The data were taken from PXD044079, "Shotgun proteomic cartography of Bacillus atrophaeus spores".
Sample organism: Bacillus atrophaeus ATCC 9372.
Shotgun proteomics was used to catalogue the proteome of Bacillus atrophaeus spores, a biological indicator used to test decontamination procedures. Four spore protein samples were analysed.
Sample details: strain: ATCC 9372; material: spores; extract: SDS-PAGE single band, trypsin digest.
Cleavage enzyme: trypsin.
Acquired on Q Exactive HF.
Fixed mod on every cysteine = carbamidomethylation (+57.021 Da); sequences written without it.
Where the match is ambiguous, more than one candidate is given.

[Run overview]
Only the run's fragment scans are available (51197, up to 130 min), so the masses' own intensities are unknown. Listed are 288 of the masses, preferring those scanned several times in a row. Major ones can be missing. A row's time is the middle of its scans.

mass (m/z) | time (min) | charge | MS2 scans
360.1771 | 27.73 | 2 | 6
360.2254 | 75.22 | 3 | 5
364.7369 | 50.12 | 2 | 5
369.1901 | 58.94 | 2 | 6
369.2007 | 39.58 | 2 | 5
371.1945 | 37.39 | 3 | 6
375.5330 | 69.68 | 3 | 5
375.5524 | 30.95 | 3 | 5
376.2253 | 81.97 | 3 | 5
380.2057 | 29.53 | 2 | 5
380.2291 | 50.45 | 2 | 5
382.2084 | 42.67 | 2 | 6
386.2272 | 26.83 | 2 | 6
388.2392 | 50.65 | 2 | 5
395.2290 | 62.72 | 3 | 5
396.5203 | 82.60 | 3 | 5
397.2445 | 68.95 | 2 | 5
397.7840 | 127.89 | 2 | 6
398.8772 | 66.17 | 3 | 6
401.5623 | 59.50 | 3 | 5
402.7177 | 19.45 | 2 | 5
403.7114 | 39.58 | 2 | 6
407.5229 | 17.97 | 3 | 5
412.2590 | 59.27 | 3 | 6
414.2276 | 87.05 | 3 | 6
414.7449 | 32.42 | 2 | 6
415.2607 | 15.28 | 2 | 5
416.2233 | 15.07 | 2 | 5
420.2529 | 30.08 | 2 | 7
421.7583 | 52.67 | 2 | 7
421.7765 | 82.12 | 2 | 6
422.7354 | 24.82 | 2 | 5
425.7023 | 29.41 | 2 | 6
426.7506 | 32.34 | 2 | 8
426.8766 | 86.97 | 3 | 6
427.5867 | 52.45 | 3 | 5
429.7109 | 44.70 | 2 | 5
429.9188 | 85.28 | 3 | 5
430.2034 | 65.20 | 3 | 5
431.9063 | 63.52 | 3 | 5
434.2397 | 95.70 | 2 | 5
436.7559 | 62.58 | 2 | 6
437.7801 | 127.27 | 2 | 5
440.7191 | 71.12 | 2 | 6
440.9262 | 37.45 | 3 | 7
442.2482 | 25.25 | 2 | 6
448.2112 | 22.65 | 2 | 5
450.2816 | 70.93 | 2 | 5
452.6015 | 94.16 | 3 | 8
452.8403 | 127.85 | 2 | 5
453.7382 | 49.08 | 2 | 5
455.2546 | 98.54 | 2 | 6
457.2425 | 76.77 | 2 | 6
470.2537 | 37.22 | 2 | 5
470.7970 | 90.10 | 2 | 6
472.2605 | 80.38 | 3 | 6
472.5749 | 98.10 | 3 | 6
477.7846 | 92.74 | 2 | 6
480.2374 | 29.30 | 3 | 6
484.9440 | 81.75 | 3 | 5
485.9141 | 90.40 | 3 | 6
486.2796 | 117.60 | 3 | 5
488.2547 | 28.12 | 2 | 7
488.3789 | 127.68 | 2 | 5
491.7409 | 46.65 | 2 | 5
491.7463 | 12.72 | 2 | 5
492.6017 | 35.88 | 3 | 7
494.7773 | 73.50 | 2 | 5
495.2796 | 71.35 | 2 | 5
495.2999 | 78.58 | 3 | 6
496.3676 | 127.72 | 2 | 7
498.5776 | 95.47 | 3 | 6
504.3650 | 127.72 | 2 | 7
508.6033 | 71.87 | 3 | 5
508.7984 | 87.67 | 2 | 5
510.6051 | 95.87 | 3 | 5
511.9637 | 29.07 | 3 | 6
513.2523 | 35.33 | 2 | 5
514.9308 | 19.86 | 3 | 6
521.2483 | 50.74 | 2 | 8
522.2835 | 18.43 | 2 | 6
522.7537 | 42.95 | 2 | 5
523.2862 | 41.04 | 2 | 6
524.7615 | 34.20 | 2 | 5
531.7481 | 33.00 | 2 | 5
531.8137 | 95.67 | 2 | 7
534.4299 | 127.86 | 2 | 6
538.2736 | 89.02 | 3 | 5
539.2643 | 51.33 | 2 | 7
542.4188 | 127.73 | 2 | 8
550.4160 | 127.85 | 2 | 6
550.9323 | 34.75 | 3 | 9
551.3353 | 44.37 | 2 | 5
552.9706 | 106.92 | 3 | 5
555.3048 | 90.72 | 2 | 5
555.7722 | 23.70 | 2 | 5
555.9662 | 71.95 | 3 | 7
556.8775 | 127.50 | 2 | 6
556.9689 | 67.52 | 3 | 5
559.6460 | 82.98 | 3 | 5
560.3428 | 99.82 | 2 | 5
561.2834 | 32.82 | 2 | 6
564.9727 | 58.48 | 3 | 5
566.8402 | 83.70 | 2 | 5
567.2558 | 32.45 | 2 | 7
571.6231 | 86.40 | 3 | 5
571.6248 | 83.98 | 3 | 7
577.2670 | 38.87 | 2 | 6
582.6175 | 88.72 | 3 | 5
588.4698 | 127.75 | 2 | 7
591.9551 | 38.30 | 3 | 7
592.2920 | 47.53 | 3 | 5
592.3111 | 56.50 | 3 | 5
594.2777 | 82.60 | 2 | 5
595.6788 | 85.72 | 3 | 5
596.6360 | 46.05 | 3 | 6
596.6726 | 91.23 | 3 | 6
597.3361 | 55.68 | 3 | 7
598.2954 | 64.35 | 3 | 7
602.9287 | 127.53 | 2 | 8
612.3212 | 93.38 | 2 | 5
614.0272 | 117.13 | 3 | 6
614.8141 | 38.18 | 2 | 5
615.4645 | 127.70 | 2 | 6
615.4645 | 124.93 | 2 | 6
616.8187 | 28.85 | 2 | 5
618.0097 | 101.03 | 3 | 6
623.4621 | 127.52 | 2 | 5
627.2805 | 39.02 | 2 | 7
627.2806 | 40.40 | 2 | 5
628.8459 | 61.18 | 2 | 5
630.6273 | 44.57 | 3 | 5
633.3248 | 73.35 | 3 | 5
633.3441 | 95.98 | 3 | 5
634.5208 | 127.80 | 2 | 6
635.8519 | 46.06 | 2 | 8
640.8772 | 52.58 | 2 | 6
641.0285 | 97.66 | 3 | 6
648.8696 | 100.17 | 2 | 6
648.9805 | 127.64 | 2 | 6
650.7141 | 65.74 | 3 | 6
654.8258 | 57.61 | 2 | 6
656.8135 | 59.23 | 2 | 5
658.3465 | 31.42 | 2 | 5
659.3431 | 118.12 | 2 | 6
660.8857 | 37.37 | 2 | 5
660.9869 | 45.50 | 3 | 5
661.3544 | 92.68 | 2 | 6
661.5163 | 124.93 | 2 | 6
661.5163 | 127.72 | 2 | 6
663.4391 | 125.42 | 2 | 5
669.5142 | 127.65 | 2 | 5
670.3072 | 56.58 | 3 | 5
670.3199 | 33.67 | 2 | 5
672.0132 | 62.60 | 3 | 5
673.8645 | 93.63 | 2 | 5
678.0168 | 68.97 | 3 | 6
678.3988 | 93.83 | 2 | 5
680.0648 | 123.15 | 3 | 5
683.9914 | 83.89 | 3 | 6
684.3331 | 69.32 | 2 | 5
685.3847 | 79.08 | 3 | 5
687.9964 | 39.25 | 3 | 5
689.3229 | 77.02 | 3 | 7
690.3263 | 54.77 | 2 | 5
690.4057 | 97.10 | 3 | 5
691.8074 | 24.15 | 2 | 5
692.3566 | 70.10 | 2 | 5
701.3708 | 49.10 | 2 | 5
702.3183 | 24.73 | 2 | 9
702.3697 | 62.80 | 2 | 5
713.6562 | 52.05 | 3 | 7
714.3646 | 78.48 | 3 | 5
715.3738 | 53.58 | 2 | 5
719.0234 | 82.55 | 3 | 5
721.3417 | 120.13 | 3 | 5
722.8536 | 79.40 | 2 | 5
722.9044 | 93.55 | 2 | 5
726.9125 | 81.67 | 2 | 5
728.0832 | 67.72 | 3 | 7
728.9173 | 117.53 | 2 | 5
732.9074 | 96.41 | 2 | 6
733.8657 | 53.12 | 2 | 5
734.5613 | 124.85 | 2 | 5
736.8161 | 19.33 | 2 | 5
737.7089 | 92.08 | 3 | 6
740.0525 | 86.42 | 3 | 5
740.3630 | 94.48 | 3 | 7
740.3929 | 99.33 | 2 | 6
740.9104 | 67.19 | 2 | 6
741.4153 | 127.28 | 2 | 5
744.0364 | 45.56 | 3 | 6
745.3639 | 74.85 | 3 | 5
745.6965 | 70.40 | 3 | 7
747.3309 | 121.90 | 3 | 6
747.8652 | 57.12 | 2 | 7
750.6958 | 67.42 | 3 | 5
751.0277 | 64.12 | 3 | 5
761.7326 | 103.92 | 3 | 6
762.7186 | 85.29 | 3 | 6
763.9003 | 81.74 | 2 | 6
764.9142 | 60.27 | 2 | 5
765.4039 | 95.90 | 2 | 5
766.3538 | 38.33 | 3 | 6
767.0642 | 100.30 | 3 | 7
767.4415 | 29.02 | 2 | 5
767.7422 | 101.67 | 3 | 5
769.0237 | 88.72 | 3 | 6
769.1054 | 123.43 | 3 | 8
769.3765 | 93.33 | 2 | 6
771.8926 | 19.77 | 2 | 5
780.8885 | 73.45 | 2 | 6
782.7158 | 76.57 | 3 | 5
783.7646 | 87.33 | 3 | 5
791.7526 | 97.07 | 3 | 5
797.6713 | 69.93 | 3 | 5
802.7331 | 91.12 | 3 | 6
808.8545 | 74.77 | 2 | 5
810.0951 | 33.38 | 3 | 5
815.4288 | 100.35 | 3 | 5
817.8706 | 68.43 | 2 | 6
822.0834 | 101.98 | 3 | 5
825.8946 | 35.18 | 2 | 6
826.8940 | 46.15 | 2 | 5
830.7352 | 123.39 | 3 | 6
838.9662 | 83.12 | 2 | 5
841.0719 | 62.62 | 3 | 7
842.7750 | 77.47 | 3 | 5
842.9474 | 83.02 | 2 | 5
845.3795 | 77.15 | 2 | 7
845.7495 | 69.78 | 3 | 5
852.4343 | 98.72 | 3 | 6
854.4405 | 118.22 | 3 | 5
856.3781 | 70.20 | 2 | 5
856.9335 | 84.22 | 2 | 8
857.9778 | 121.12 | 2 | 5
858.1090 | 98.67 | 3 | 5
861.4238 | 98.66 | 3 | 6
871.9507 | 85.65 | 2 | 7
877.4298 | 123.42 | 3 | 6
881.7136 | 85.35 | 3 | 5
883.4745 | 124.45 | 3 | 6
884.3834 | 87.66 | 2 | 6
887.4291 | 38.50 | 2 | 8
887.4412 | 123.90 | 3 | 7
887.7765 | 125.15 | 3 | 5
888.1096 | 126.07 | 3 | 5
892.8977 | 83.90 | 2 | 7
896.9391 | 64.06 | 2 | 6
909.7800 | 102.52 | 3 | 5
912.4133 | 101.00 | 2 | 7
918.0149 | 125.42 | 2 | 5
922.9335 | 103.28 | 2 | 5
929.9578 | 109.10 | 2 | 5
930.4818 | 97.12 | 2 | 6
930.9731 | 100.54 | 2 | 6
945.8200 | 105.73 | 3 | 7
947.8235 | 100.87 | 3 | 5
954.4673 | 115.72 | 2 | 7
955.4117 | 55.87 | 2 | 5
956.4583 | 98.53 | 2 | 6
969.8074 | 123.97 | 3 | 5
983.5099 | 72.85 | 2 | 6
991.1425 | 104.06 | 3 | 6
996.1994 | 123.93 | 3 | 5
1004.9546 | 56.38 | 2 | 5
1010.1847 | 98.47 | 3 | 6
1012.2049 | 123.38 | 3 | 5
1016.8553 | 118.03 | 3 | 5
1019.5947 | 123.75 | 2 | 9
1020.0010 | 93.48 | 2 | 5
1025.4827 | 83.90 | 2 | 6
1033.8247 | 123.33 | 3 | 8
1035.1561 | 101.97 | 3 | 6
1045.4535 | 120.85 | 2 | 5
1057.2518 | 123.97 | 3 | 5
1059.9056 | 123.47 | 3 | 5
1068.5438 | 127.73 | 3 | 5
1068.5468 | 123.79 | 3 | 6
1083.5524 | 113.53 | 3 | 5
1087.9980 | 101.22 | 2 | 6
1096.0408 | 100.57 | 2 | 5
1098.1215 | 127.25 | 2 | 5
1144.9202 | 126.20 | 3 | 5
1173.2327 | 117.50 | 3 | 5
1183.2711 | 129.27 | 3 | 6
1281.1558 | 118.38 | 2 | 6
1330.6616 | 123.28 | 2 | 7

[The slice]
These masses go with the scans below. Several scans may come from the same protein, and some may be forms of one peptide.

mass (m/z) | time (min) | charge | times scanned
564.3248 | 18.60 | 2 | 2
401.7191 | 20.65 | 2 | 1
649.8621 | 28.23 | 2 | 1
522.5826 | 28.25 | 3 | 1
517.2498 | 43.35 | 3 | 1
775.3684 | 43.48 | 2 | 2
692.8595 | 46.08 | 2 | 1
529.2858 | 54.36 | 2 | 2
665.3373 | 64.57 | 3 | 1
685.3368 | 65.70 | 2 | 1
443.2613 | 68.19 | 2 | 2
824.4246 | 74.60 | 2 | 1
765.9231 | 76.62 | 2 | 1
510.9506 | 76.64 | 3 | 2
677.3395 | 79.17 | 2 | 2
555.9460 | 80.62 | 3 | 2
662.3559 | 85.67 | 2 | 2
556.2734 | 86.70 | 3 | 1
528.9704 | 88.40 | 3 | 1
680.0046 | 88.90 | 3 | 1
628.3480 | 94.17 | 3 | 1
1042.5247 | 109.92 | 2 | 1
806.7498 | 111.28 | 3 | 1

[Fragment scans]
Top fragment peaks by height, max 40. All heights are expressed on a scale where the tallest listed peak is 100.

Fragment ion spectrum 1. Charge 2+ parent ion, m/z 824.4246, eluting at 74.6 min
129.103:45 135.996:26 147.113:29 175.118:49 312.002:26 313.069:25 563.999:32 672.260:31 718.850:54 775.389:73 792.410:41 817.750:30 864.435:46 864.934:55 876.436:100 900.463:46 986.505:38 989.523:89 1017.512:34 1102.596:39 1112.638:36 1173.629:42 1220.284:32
Peaks accounted for: 147.113 y1, 775.389 y9, 876.436 y10, 989.523 y11, 1102.596 y12, 1173.629 y13, 129.103 y1-H2O
Candidate: MNQTALITGASGGIGEK - 90%

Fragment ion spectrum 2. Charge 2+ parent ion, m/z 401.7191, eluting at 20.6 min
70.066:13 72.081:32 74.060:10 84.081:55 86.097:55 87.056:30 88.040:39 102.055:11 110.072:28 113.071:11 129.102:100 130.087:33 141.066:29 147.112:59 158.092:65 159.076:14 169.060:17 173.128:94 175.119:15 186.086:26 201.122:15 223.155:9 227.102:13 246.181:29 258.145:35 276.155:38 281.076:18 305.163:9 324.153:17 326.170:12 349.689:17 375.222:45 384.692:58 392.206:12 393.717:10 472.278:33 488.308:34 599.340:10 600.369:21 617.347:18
Peaks accounted for: 147.112 y1, 276.155 y2, 375.222 y3, 488.308 y4, 617.347 y5, 186.086 b2, 129.102 y1-H2O, 130.087 y1-NH3, 258.145 y2-H2O, 599.340 y5-H2O, 169.060 b2-NH3, 87.056 a1, 158.092 a2, 72.081 imm V, 84.081 imm K-NH3, 86.097 imm L/I, 102.055 imm E
Candidate: NAEIVEK - 99%

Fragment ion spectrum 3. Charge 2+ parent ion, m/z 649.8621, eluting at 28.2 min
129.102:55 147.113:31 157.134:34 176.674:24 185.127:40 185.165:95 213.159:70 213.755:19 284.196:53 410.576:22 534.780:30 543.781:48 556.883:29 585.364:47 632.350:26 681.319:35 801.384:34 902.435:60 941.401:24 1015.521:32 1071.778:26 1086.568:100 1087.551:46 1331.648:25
Peaks accounted for: 147.113 y1, 801.384 y6, 902.435 y7, 1015.521 y8, 1086.568 y9, 543.781 y9(2+), 213.159 b2, 284.196 b3, 129.102 y1-H2O, 534.780 y9-H2O(2+), 185.165 a2, 157.134 int. AL-CO, 185.127 int. AL
Candidate: IVALTHEEMKK - 99%

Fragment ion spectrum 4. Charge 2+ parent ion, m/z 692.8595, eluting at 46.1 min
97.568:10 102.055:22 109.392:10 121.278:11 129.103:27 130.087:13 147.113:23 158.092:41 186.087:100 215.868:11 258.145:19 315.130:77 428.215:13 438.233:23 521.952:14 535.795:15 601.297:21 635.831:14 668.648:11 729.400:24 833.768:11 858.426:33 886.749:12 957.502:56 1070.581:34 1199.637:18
Against scan 2, the neutral mass is about 582.28 Da heavier. The peaks in common include that scan's b2 and y1. Moved by the same mass: scan 2's y2 to 858.426 (y6 here), y3 to 957.502 (y7 here), y4 to 1070.581 (y8 here), y5 to 1199.637 (y9 here).
Peaks accounted for: 147.113 y1, 438.233 y3, 601.297 y4, 729.400 y5, 858.426 y6, 957.502 y7, 1070.581 y8, 535.795 y8(2+), 1199.637 y9, 635.831 y10(2+), 186.087 b2, 315.130 b3, 428.215 b4, 129.103 y1-H2O, 130.087 y1-NH3, 258.145 y2-NH3, 158.092 a2, 102.055 imm E
Candidate: NAEIVEKYYQK - 99%

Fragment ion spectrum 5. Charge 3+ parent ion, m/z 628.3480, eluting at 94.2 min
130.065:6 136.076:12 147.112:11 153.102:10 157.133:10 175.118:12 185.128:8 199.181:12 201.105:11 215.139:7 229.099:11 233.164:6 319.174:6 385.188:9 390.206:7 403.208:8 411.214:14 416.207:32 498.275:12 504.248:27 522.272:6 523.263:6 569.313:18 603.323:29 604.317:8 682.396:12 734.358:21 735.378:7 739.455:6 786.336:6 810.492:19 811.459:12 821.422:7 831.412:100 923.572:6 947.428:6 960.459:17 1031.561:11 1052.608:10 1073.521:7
Peaks accounted for: 175.118 y1, 319.174 y3, 390.206 y4, 504.248 y5, 603.323 y6, 734.358 y7, 831.412 y8, 416.207 y8(2+), 960.459 y9, 1073.521 y10, 821.422 y16(2+), 739.455 b7, 810.492 b8, 923.572 b9, 1052.608 b10, 811.459 b16(2+), 735.378 y14-H2O(2+), 157.133 int. LA-CO, 185.128 int. LA, 201.105 int. PM-CO, 229.099 int. PM, 385.188 int. PGMV, 498.275 int. PGMVL, 569.313 int. PGMVLA
Candidate: LKPGMVLAIEPMVNAGSR - 99%

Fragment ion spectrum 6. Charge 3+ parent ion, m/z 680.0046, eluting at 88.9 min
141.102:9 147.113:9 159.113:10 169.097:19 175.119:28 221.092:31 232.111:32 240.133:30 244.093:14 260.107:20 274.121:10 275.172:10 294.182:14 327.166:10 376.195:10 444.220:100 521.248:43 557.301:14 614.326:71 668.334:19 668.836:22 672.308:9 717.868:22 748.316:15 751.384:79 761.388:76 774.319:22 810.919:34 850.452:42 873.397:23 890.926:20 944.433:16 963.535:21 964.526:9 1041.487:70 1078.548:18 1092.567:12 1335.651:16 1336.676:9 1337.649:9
Peaks accounted for: 175.119 y1, 444.220 y4, 557.301 y5, 614.326 y6, 751.384 y7, 376.195 y7(2+), 850.452 y8, 963.535 y9, 1092.567 y10, 1335.651 y12, 668.334 y12(2+), 717.868 y13(2+), 761.388 y14(2+), 810.919 y15(2+), 890.926 y16(2+), 240.133 b3-H2O, 232.111 int. CV-CO, 244.093 int. NE, 260.107 int. CV, 274.121 int. IC, 668.836 y12(2+) M+1
Candidate: GSICVSVNEELVHGIPGDR - 99%

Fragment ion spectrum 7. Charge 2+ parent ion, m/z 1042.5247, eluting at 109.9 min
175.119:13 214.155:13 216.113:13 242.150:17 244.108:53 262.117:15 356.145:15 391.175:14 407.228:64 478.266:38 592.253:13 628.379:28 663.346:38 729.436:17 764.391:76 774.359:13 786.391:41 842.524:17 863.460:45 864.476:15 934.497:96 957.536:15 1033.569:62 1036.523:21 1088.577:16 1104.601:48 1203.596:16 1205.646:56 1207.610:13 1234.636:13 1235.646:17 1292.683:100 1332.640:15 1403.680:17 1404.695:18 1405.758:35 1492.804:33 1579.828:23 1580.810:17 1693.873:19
Peaks accounted for: 407.228 y3, 478.266 y4, 663.346 y6, 764.391 y7, 863.460 y8, 934.497 y9, 1033.569 y10, 1104.601 y11, 1205.646 y12, 1292.683 y13, 1405.758 y14, 1492.804 y15, 1579.828 y16, 1693.873 y17, 244.108 b2, 391.175 b3, 592.253 b5, 774.359 b7-H2O, 1403.680 b14-H2O, 216.113 a2, 262.117 int. FN, 1404.695 b14-H2O M+1
Candidate: GWFNSSLSTAVAVTGQAPYK - 99%
Likely co-fragmented peptide: QLLQDLGREPTPEEIAEDMDLTPEKVR, charge 3, m/z 1041.53; its peaks: 175.119 y1, 242.150 b2, 628.379 y5, 957.536 y8, 1088.577 y9, 1203.596 y10, 1332.640 y11

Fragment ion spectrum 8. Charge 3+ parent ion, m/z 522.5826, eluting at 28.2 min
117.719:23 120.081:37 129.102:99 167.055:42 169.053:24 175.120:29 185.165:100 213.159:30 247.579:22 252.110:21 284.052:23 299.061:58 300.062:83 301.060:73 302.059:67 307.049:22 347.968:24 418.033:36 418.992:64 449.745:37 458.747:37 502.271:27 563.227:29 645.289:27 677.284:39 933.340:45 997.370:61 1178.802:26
Peaks accounted for: 175.120 y1, 997.370 y8, 563.227 y9(2+), 677.284 y11(2+), 213.159 b2, 645.289 y11-CH4SO(2+), 185.165 a2
Candidate: IVVEKAEGEM(ox)CER - 90%

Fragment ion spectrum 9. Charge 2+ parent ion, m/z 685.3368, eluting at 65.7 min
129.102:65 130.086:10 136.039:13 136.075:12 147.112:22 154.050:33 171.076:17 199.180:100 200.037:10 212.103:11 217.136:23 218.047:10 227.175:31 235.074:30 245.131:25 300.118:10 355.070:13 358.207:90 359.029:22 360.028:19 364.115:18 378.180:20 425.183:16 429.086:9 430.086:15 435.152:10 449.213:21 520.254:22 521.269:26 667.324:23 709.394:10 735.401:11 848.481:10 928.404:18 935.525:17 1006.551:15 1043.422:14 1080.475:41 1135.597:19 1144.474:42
Peaks accounted for: 147.112 y1, 358.207 y3, 521.269 y4, 735.401 y6, 848.481 y7, 935.525 y8, 1006.551 y9, 1135.597 y10, 235.074 b2, 364.115 b3, 435.152 b4, 129.102 y1-H2O, 130.086 y1-NH3, 171.076 b2-CH4SO, 300.118 b3-CH4SO, 136.075 imm Y
Candidate: SM(ox)EASLTLYPNK - 99%
Likely co-fragmented peptide: LITDNM(ox)FAACAK, charge 2, m/z 685.83; its peaks: 227.175 b2, 378.180 y3, 449.213 y4, 520.254 y5, 667.324 y6, 928.404 y8, 1043.422 y9, 1144.474 y10

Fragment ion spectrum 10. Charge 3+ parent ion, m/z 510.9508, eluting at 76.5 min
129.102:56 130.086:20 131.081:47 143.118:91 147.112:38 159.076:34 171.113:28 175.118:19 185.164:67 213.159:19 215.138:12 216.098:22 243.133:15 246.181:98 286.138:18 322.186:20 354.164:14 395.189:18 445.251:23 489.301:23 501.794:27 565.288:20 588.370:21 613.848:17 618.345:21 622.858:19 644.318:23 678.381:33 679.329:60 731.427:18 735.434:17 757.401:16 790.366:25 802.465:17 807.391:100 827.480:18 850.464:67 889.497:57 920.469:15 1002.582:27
Peaks accounted for: 147.112 y1, 246.181 y2, 618.345 y5, 731.427 y6, 802.465 y7, 889.497 y8, 445.251 y8(2+), 1002.582 y9, 501.794 y9(2+), 622.858 y11(2+), 159.076 b2, 129.102 y1-H2O, 130.086 y1-NH3, 613.848 y11-H2O(2+), 131.081 a2
Candidate: ASQELLSAIKEDVK - 99%
Likely co-fragmented peptide: AVDFVGTIAK, charge 2, m/z 510.79; its peaks: 171.113 b2, 286.138 b3, 489.301 y5, 588.370 y6, 735.434 y7, 850.464 y8

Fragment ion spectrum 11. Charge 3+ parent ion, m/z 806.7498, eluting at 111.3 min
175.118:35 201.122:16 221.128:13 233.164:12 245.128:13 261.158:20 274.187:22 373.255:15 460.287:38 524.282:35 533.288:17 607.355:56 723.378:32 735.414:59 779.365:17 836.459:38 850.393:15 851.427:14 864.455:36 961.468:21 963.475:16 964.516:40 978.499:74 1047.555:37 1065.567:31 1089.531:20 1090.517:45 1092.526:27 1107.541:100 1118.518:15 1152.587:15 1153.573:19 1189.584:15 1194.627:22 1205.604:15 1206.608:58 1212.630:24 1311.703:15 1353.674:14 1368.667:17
Peaks accounted for: 175.118 y1, 274.187 y2, 373.255 y3, 460.287 y4, 607.355 y5, 735.414 y6, 864.455 y7, 978.499 y8, 1107.541 y9, 1206.608 y10, 1353.674 y11, 201.122 b2, 723.378 b7, 836.459 b8, 964.516 b9, 1065.567 b10, 533.288 b10(2+), 1212.630 b11, 1311.703 b12, 961.468 y8-NH3, 1089.531 y9-H2O, 1090.517 y9-NH3, 1189.584 y10-NH3, 1047.555 b10-H2O, 524.282 b10-H2O(2+), 1194.627 b11-H2O
Candidate: LSNISHAIQTFVENEQFSVVR - 99%

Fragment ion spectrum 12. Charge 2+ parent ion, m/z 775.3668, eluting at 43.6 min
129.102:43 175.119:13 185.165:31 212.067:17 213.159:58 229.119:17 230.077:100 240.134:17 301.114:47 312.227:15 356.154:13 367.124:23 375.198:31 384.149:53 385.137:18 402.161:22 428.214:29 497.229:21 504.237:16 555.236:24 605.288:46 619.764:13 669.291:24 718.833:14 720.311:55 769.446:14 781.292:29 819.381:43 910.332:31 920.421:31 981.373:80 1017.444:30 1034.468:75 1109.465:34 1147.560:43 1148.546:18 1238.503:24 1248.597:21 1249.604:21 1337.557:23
Against scan 8, the neutral mass is about 16.01 Da lighter. Recurring here: scan 8's b2 and y1. Shifted by that mass, divided by the ion's charge: that scan's y8 to 981.373, y9(2+) to 555.236, y11(2+) to 669.291.
Peaks accounted for: 175.119 y1, 781.292 y6, 910.332 y7, 981.373 y8, 1109.465 y9, 555.236 y9(2+), 1238.503 y10, 619.764 y10(2+), 1337.557 y11, 669.291 y11(2+), 718.833 y12(2+), 213.159 b2, 312.227 b3, 769.446 b7, 185.165 a2
Candidate: IVVEKAEGEMCER - 90%

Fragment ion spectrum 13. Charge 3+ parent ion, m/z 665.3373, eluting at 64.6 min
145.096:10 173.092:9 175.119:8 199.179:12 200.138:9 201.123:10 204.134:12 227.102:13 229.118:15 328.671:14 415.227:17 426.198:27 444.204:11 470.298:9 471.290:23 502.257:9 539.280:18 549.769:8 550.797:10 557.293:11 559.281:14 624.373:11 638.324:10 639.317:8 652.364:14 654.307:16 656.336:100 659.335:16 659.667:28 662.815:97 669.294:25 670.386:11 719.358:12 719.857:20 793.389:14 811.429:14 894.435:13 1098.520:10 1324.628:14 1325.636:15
Peaks accounted for: 204.134 y2, 415.227 y4, 502.257 y5, 559.281 y6, 656.336 y7, 328.671 y7(2+), 793.389 y8, 894.435 y9, 1098.520 y11, 549.769 y11(2+), 1324.628 y13, 662.815 y13(2+), 719.358 y14(2+), 444.204 b4, 557.293 b5, 670.386 b6, 638.324 y7-H2O, 639.317 y7-NH3, 654.307 y13-NH3(2+), 426.198 b4-H2O, 539.280 b5-H2O, 652.364 b6-H2O, 173.092 a2, 659.335 parent-H2O(3+), 659.667 parent-NH3(3+), 200.138 int. AK, 201.123 int. DL-CO, 227.102 int. PE, 229.118 int. DL, 470.298 int. KDLL, 669.294 int. PEGFTH, 719.857 y14(2+) M+1, 1325.636 y13 M+1
Candidate: EAKDLLPEGFTHPGSPNGK - 99%

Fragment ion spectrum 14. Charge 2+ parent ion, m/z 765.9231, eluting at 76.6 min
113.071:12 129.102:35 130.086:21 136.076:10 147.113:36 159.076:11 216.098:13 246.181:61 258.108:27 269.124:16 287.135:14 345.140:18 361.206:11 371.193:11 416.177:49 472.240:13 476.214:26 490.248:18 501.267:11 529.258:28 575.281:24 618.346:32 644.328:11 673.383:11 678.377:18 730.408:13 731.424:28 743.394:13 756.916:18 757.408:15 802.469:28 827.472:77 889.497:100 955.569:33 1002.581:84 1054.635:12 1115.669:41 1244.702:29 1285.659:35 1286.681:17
The same neutral mass as scan 10, at another charge and at about the same time. The peaks in common include scan 10's b2, y1, y2, y5, y6, y7, y8 and y9.
Peaks accounted for: 147.113 y1, 246.181 y2, 361.206 y3, 490.248 y4, 618.346 y5, 731.424 y6, 802.469 y7, 889.497 y8, 1002.581 y9, 1115.669 y10, 1244.702 y11, 730.408 y13(2+), 159.076 b2, 287.135 b3, 416.177 b4, 529.258 b5, 1285.659 b12, 129.102 y1-H2O, 130.086 y1-NH3, 472.240 y4-H2O, 678.377 y12-NH3(2+), 269.124 b3-H2O, 501.267 a5, 756.916 parent-H2O(2+), 757.408 parent-NH3(2+), 216.098 int. SQ, 258.108 int. QE, 345.140 int. SQE, 371.193 int. QEL
Candidate: ASQELLSAIKEDVK - 99%

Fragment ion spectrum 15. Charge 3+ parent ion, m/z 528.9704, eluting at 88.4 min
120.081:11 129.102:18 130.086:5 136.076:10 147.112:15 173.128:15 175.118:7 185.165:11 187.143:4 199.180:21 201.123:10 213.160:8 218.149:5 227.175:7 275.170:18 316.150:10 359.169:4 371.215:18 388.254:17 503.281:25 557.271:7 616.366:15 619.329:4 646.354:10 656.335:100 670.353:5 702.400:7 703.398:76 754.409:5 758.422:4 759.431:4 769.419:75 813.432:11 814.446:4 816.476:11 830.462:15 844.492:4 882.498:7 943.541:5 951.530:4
Peaks accounted for: 147.112 y1, 218.149 y2, 275.170 y3, 388.254 y4, 503.281 y5, 616.366 y6, 703.398 y7, 816.476 y8, 213.160 b2, 656.335 b6, 769.419 b7, 882.498 b8, 129.102 y1-H2O, 130.086 y1-NH3, 201.123 y2-NH3, 951.530 b9-H2O, 185.165 a2, 199.180 int. II-CO, 227.175 int. II, 316.150 int. SID
Candidate: VLRDGDIISIDIGAK - 99%

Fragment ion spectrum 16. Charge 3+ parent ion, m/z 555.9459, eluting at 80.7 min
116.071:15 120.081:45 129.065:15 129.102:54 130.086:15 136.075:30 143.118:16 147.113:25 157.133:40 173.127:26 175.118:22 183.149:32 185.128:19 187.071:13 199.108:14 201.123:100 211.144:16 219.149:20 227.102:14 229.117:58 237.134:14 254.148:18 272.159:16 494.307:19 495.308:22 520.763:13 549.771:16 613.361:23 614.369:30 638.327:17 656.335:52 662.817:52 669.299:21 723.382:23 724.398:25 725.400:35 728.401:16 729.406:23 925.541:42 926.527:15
Relative to scan 13, the neutral mass is about 328.17 Da lighter. Recurring here: that scan's y7, y11(2+) and y13(2+). Moved by the same mass: scan 13's b5 to 229.117 (b2 here).
Peaks accounted for: 147.113 y1, 656.335 y7, 549.771 y11(2+), 662.817 y13(2+), 229.117 b2, 129.102 y1-H2O, 130.086 y1-NH3, 638.327 y7-H2O, 201.123 a2, 669.299 int. PEGFTH, 120.081 imm F
Candidate: DLLPEGFTHPGSPNGK - 90%

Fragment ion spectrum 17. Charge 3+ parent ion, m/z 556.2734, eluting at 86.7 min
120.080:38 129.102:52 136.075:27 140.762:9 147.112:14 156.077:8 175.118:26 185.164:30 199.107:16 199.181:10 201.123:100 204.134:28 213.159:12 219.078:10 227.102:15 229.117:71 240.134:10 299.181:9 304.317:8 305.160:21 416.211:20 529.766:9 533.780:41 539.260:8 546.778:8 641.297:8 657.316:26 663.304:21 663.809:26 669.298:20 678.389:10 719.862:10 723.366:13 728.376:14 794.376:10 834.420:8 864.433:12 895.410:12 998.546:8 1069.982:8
Relative to scan 16, this peptide measures about 0.98 Da heavier. Shared peaks include that scan's b2 and y1. Shifted by that mass, divided by the ion's charge: scan 16's y7 to 657.316, y13(2+) to 663.304.
Peaks accounted for: 147.112 y1, 204.134 y2, 416.211 y4, 657.316 y7, 794.376 y8, 895.410 y9, 663.304 y13(2+), 229.117 b2, 129.102 y1-H2O, 201.123 a2, 199.107 int. PE-CO, 227.102 int. PE, 669.298 int. PEGFTH, 120.080 imm F, 663.809 y13(2+) M+1
Candidate: DLLPEGFTHPGSPN(deam)GK - 98%

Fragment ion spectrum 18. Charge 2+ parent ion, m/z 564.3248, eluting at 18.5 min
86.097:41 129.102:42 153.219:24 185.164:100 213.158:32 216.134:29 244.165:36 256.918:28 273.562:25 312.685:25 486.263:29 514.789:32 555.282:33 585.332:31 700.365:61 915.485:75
Peaks accounted for: 244.165 y2, 486.263 y5, 585.332 y6, 700.365 y7, 915.485 y9, 514.789 y10(2+), 213.158 b2, 129.102 y1-H2O, 312.685 b6-H2O(2+), 185.164 a2, 216.134 int. SK, 86.097 imm L/I
Candidate: VISKDVGANPK - 99%

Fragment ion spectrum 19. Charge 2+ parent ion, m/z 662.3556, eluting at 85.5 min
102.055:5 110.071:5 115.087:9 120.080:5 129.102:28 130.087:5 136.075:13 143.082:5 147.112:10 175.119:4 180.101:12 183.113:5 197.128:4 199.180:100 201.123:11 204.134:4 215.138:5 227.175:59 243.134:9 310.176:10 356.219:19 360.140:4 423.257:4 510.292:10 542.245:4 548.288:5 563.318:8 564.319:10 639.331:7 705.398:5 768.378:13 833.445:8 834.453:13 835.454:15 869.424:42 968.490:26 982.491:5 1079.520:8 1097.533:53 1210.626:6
Peaks accounted for: 147.112 y1, 310.176 y2, 423.257 y3, 510.292 y4, 639.331 y5, 768.378 y6, 869.424 y7, 968.490 y8, 1097.533 y9, 1210.626 y10, 227.175 b2, 356.219 b3, 129.102 y1-H2O, 130.087 y1-NH3, 1079.520 y9-H2O, 199.180 a2, 183.113 int. VT-H2O, 201.123 int. VT, 215.138 int. LE-CO, 243.134 int. LE, 360.140 int. TEE, 102.055 imm E, 136.075 imm Y
Candidate: LLEVTEESLYK - 99%

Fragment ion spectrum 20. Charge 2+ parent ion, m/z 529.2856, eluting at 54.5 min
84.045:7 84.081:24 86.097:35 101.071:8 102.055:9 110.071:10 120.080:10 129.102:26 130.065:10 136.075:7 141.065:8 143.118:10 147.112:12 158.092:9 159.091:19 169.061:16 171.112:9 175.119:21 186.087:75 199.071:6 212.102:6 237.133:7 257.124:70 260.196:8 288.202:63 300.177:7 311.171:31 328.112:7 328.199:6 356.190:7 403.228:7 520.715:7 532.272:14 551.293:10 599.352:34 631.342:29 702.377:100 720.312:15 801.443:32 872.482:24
Peaks accounted for: 175.119 y1, 288.202 y2, 403.228 y3, 532.272 y4, 631.342 y5, 702.377 y6, 801.443 y7, 872.482 y8, 186.087 b2, 257.124 b3, 356.190 b4, 169.061 b2-NH3, 158.092 a2, 328.199 a4, 143.118 int. AV-CO, 171.112 int. AV, 84.045 imm E-H2O, 86.097 imm L/I, 102.055 imm E
Candidate: ANAVAVEDLR - 99%

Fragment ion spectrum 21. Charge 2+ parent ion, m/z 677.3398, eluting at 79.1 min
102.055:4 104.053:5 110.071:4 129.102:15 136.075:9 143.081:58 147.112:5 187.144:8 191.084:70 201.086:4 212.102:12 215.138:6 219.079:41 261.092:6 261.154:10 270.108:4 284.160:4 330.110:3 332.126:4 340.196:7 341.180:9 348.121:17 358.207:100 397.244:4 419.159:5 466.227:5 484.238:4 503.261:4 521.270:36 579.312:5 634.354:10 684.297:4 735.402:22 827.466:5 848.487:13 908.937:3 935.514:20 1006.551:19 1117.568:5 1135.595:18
Compared with scan 9, the neutral mass is about 15.99 Da lighter. Recurring here: that scan's y1, y3, y4, y6, y7, y8, y9 and y10. Moved by the same mass: scan 9's b2 to 219.079, b3 to 348.121, b4 to 419.159.
Peaks accounted for: 147.112 y1, 261.154 y2, 358.207 y3, 521.270 y4, 634.354 y5, 735.402 y6, 848.487 y7, 935.514 y8, 1006.551 y9, 1135.595 y10, 219.079 b2, 348.121 b3, 419.159 b4, 129.102 y1-H2O, 340.196 y3-H2O, 341.180 y3-NH3, 503.261 y4-H2O, 330.110 b3-H2O, 191.084 a2, 187.144 int. LT-CO, 201.086 int. EA, 212.102 int. PN, 215.138 int. LT, 332.126 int. MEA, 102.055 imm E, 104.053 imm M, 136.075 imm Y
Candidate: SMEASLTLYPNK - 99%

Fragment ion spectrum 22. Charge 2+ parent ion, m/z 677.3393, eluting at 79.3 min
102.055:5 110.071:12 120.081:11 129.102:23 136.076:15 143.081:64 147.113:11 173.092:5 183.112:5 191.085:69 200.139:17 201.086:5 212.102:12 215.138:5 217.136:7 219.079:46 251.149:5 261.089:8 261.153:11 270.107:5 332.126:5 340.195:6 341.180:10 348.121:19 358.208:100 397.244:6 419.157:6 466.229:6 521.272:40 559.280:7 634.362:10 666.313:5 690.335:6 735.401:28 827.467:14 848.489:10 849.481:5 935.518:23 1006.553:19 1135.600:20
Same precursor as scan 21 and at about the same time. Recurring here: that scan's y3, y4, y5, y6, y7, y8, y9 and y10.
Peaks accounted for: 147.113 y1, 261.153 y2, 358.208 y3, 521.272 y4, 634.362 y5, 735.401 y6, 848.489 y7, 935.518 y8, 1006.553 y9, 1135.600 y10, 219.079 b2, 348.121 b3, 419.157 b4, 129.102 y1-H2O, 340.195 y3-H2O, 341.180 y3-NH3, 191.085 a2, 173.092 int. EA-CO, 201.086 int. EA, 212.102 int. PN, 215.138 int. LT, 261.089 int. ME, 332.126 int. MEA, 102.055 imm E, 136.076 imm Y
Candidate: SMEASLTLYPNK - 99%

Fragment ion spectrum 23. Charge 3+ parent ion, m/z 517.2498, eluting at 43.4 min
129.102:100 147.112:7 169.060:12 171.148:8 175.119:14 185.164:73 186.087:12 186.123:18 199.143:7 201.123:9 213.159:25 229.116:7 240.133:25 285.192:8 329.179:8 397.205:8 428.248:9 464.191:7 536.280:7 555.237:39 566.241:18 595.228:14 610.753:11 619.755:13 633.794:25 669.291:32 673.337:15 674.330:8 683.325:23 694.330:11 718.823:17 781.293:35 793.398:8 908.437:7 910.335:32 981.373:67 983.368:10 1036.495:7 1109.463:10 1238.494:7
Same neutral mass as scan 12, in a different charge state and at about the same time. Shared peaks include scan 12's y7, y8, y9, y9(2+), y10, y10(2+), y11(2+) and y12(2+).
Peaks accounted for: 175.119 y1, 464.191 y3, 595.228 y4, 781.293 y6, 910.335 y7, 981.373 y8, 1109.463 y9, 555.237 y9(2+), 1238.494 y10, 619.755 y10(2+), 669.291 y11(2+), 718.823 y12(2+), 213.159 b2, 610.753 y10-H2O(2+), 185.164 a2, 171.148 int. VV-CO, 199.143 int. VV, 201.123 int. VE-CO, 229.116 int. VE, 329.179 int. EKA, 428.248 int. VEKA
Candidate: IVVEKAEGEMCER - 99%

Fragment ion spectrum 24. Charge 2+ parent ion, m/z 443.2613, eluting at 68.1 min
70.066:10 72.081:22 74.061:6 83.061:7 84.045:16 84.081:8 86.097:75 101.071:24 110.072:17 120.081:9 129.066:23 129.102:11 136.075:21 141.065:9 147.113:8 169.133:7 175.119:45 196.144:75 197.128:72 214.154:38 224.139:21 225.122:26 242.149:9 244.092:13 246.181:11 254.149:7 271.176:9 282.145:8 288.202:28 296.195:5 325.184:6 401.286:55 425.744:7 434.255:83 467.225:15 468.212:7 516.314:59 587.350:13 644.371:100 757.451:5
Peaks accounted for: 175.119 y1, 288.202 y2, 401.286 y3, 516.314 y4, 587.350 y5, 644.371 y6, 757.451 y7, 242.149 b2, 224.139 b2-H2O, 225.122 b2-NH3, 282.145 b3-NH3, 467.225 b5-H2O, 468.212 b5-NH3, 101.071 a1, 214.154 a2, 271.176 a3, 434.255 parent-H2O(2+), 129.066 int. GA, 244.092 int. GAD, 84.045 imm Q-NH3, 86.097 imm L/I
Candidate: QLGADILR - 99%

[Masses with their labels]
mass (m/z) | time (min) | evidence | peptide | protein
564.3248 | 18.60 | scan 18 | VISKDVGANPK | ileS
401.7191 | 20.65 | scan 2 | NAEIVEK | ileS
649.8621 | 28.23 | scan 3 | IVALTHEEMKK | map
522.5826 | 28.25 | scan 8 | IVVEKAEGEM(ox)CER | ileS
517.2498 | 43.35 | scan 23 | IVVEKAEGEMCER | ileS
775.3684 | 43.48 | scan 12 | IVVEKAEGEMCER | ileS
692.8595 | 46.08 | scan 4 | NAEIVEKYYQK | ileS
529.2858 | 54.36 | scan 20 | ANAVAVEDLR | ileS
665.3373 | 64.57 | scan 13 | EAKDLLPEGFTHPGSPNGK | ileS
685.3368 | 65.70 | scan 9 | SM(ox)EASLTLYPNK | ileS
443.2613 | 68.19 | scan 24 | QLGADILR | ileS
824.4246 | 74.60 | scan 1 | MNQTALITGASGGIGEK | fabG
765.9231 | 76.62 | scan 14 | ASQELLSAIKEDVK | ileS
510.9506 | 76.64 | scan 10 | ASQELLSAIKEDVK | ileS
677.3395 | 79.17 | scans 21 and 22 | SMEASLTLYPNK | ileS
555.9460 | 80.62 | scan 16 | DLLPEGFTHPGSPNGK | ileS
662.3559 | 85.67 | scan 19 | LLEVTEESLYK | map
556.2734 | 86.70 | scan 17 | DLLPEGFTHPGSPN(deam)GK | ileS
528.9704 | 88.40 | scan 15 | VLRDGDIISIDIGAK | map
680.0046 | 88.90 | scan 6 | GSICVSVNEELVHGIPGDR | map
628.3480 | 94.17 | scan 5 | LKPGMVLAIEPMVNAGSR | map
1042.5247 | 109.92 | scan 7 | GWFNSSLSTAVAVTGQAPYK | ileS
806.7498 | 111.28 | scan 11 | LSNISHAIQTFVENEQFSVVR | map

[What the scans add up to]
- Scans 2, 4, 7, 8, 9, 10, 12, 13, 14, 16, 17, 18, 20, 21, 22, 23 and 24: 11 peptides of Isoleucine--tRNA ligase (ileS, A0ABM5LW45). These scans cover residues 498-516, 560-579, 611-618, 665-674, 825-850, 877-889, 892-902 and 910-920 of its 920 residues.
- Scans 3, 5, 6, 11, 15 and 19: 6 peptides of Methionine aminopeptidase (map, A0ABM5M3L0). These scans cover residues 19-29, 65-98, 122-132, 143-163 and 192-209 of its 248 residues.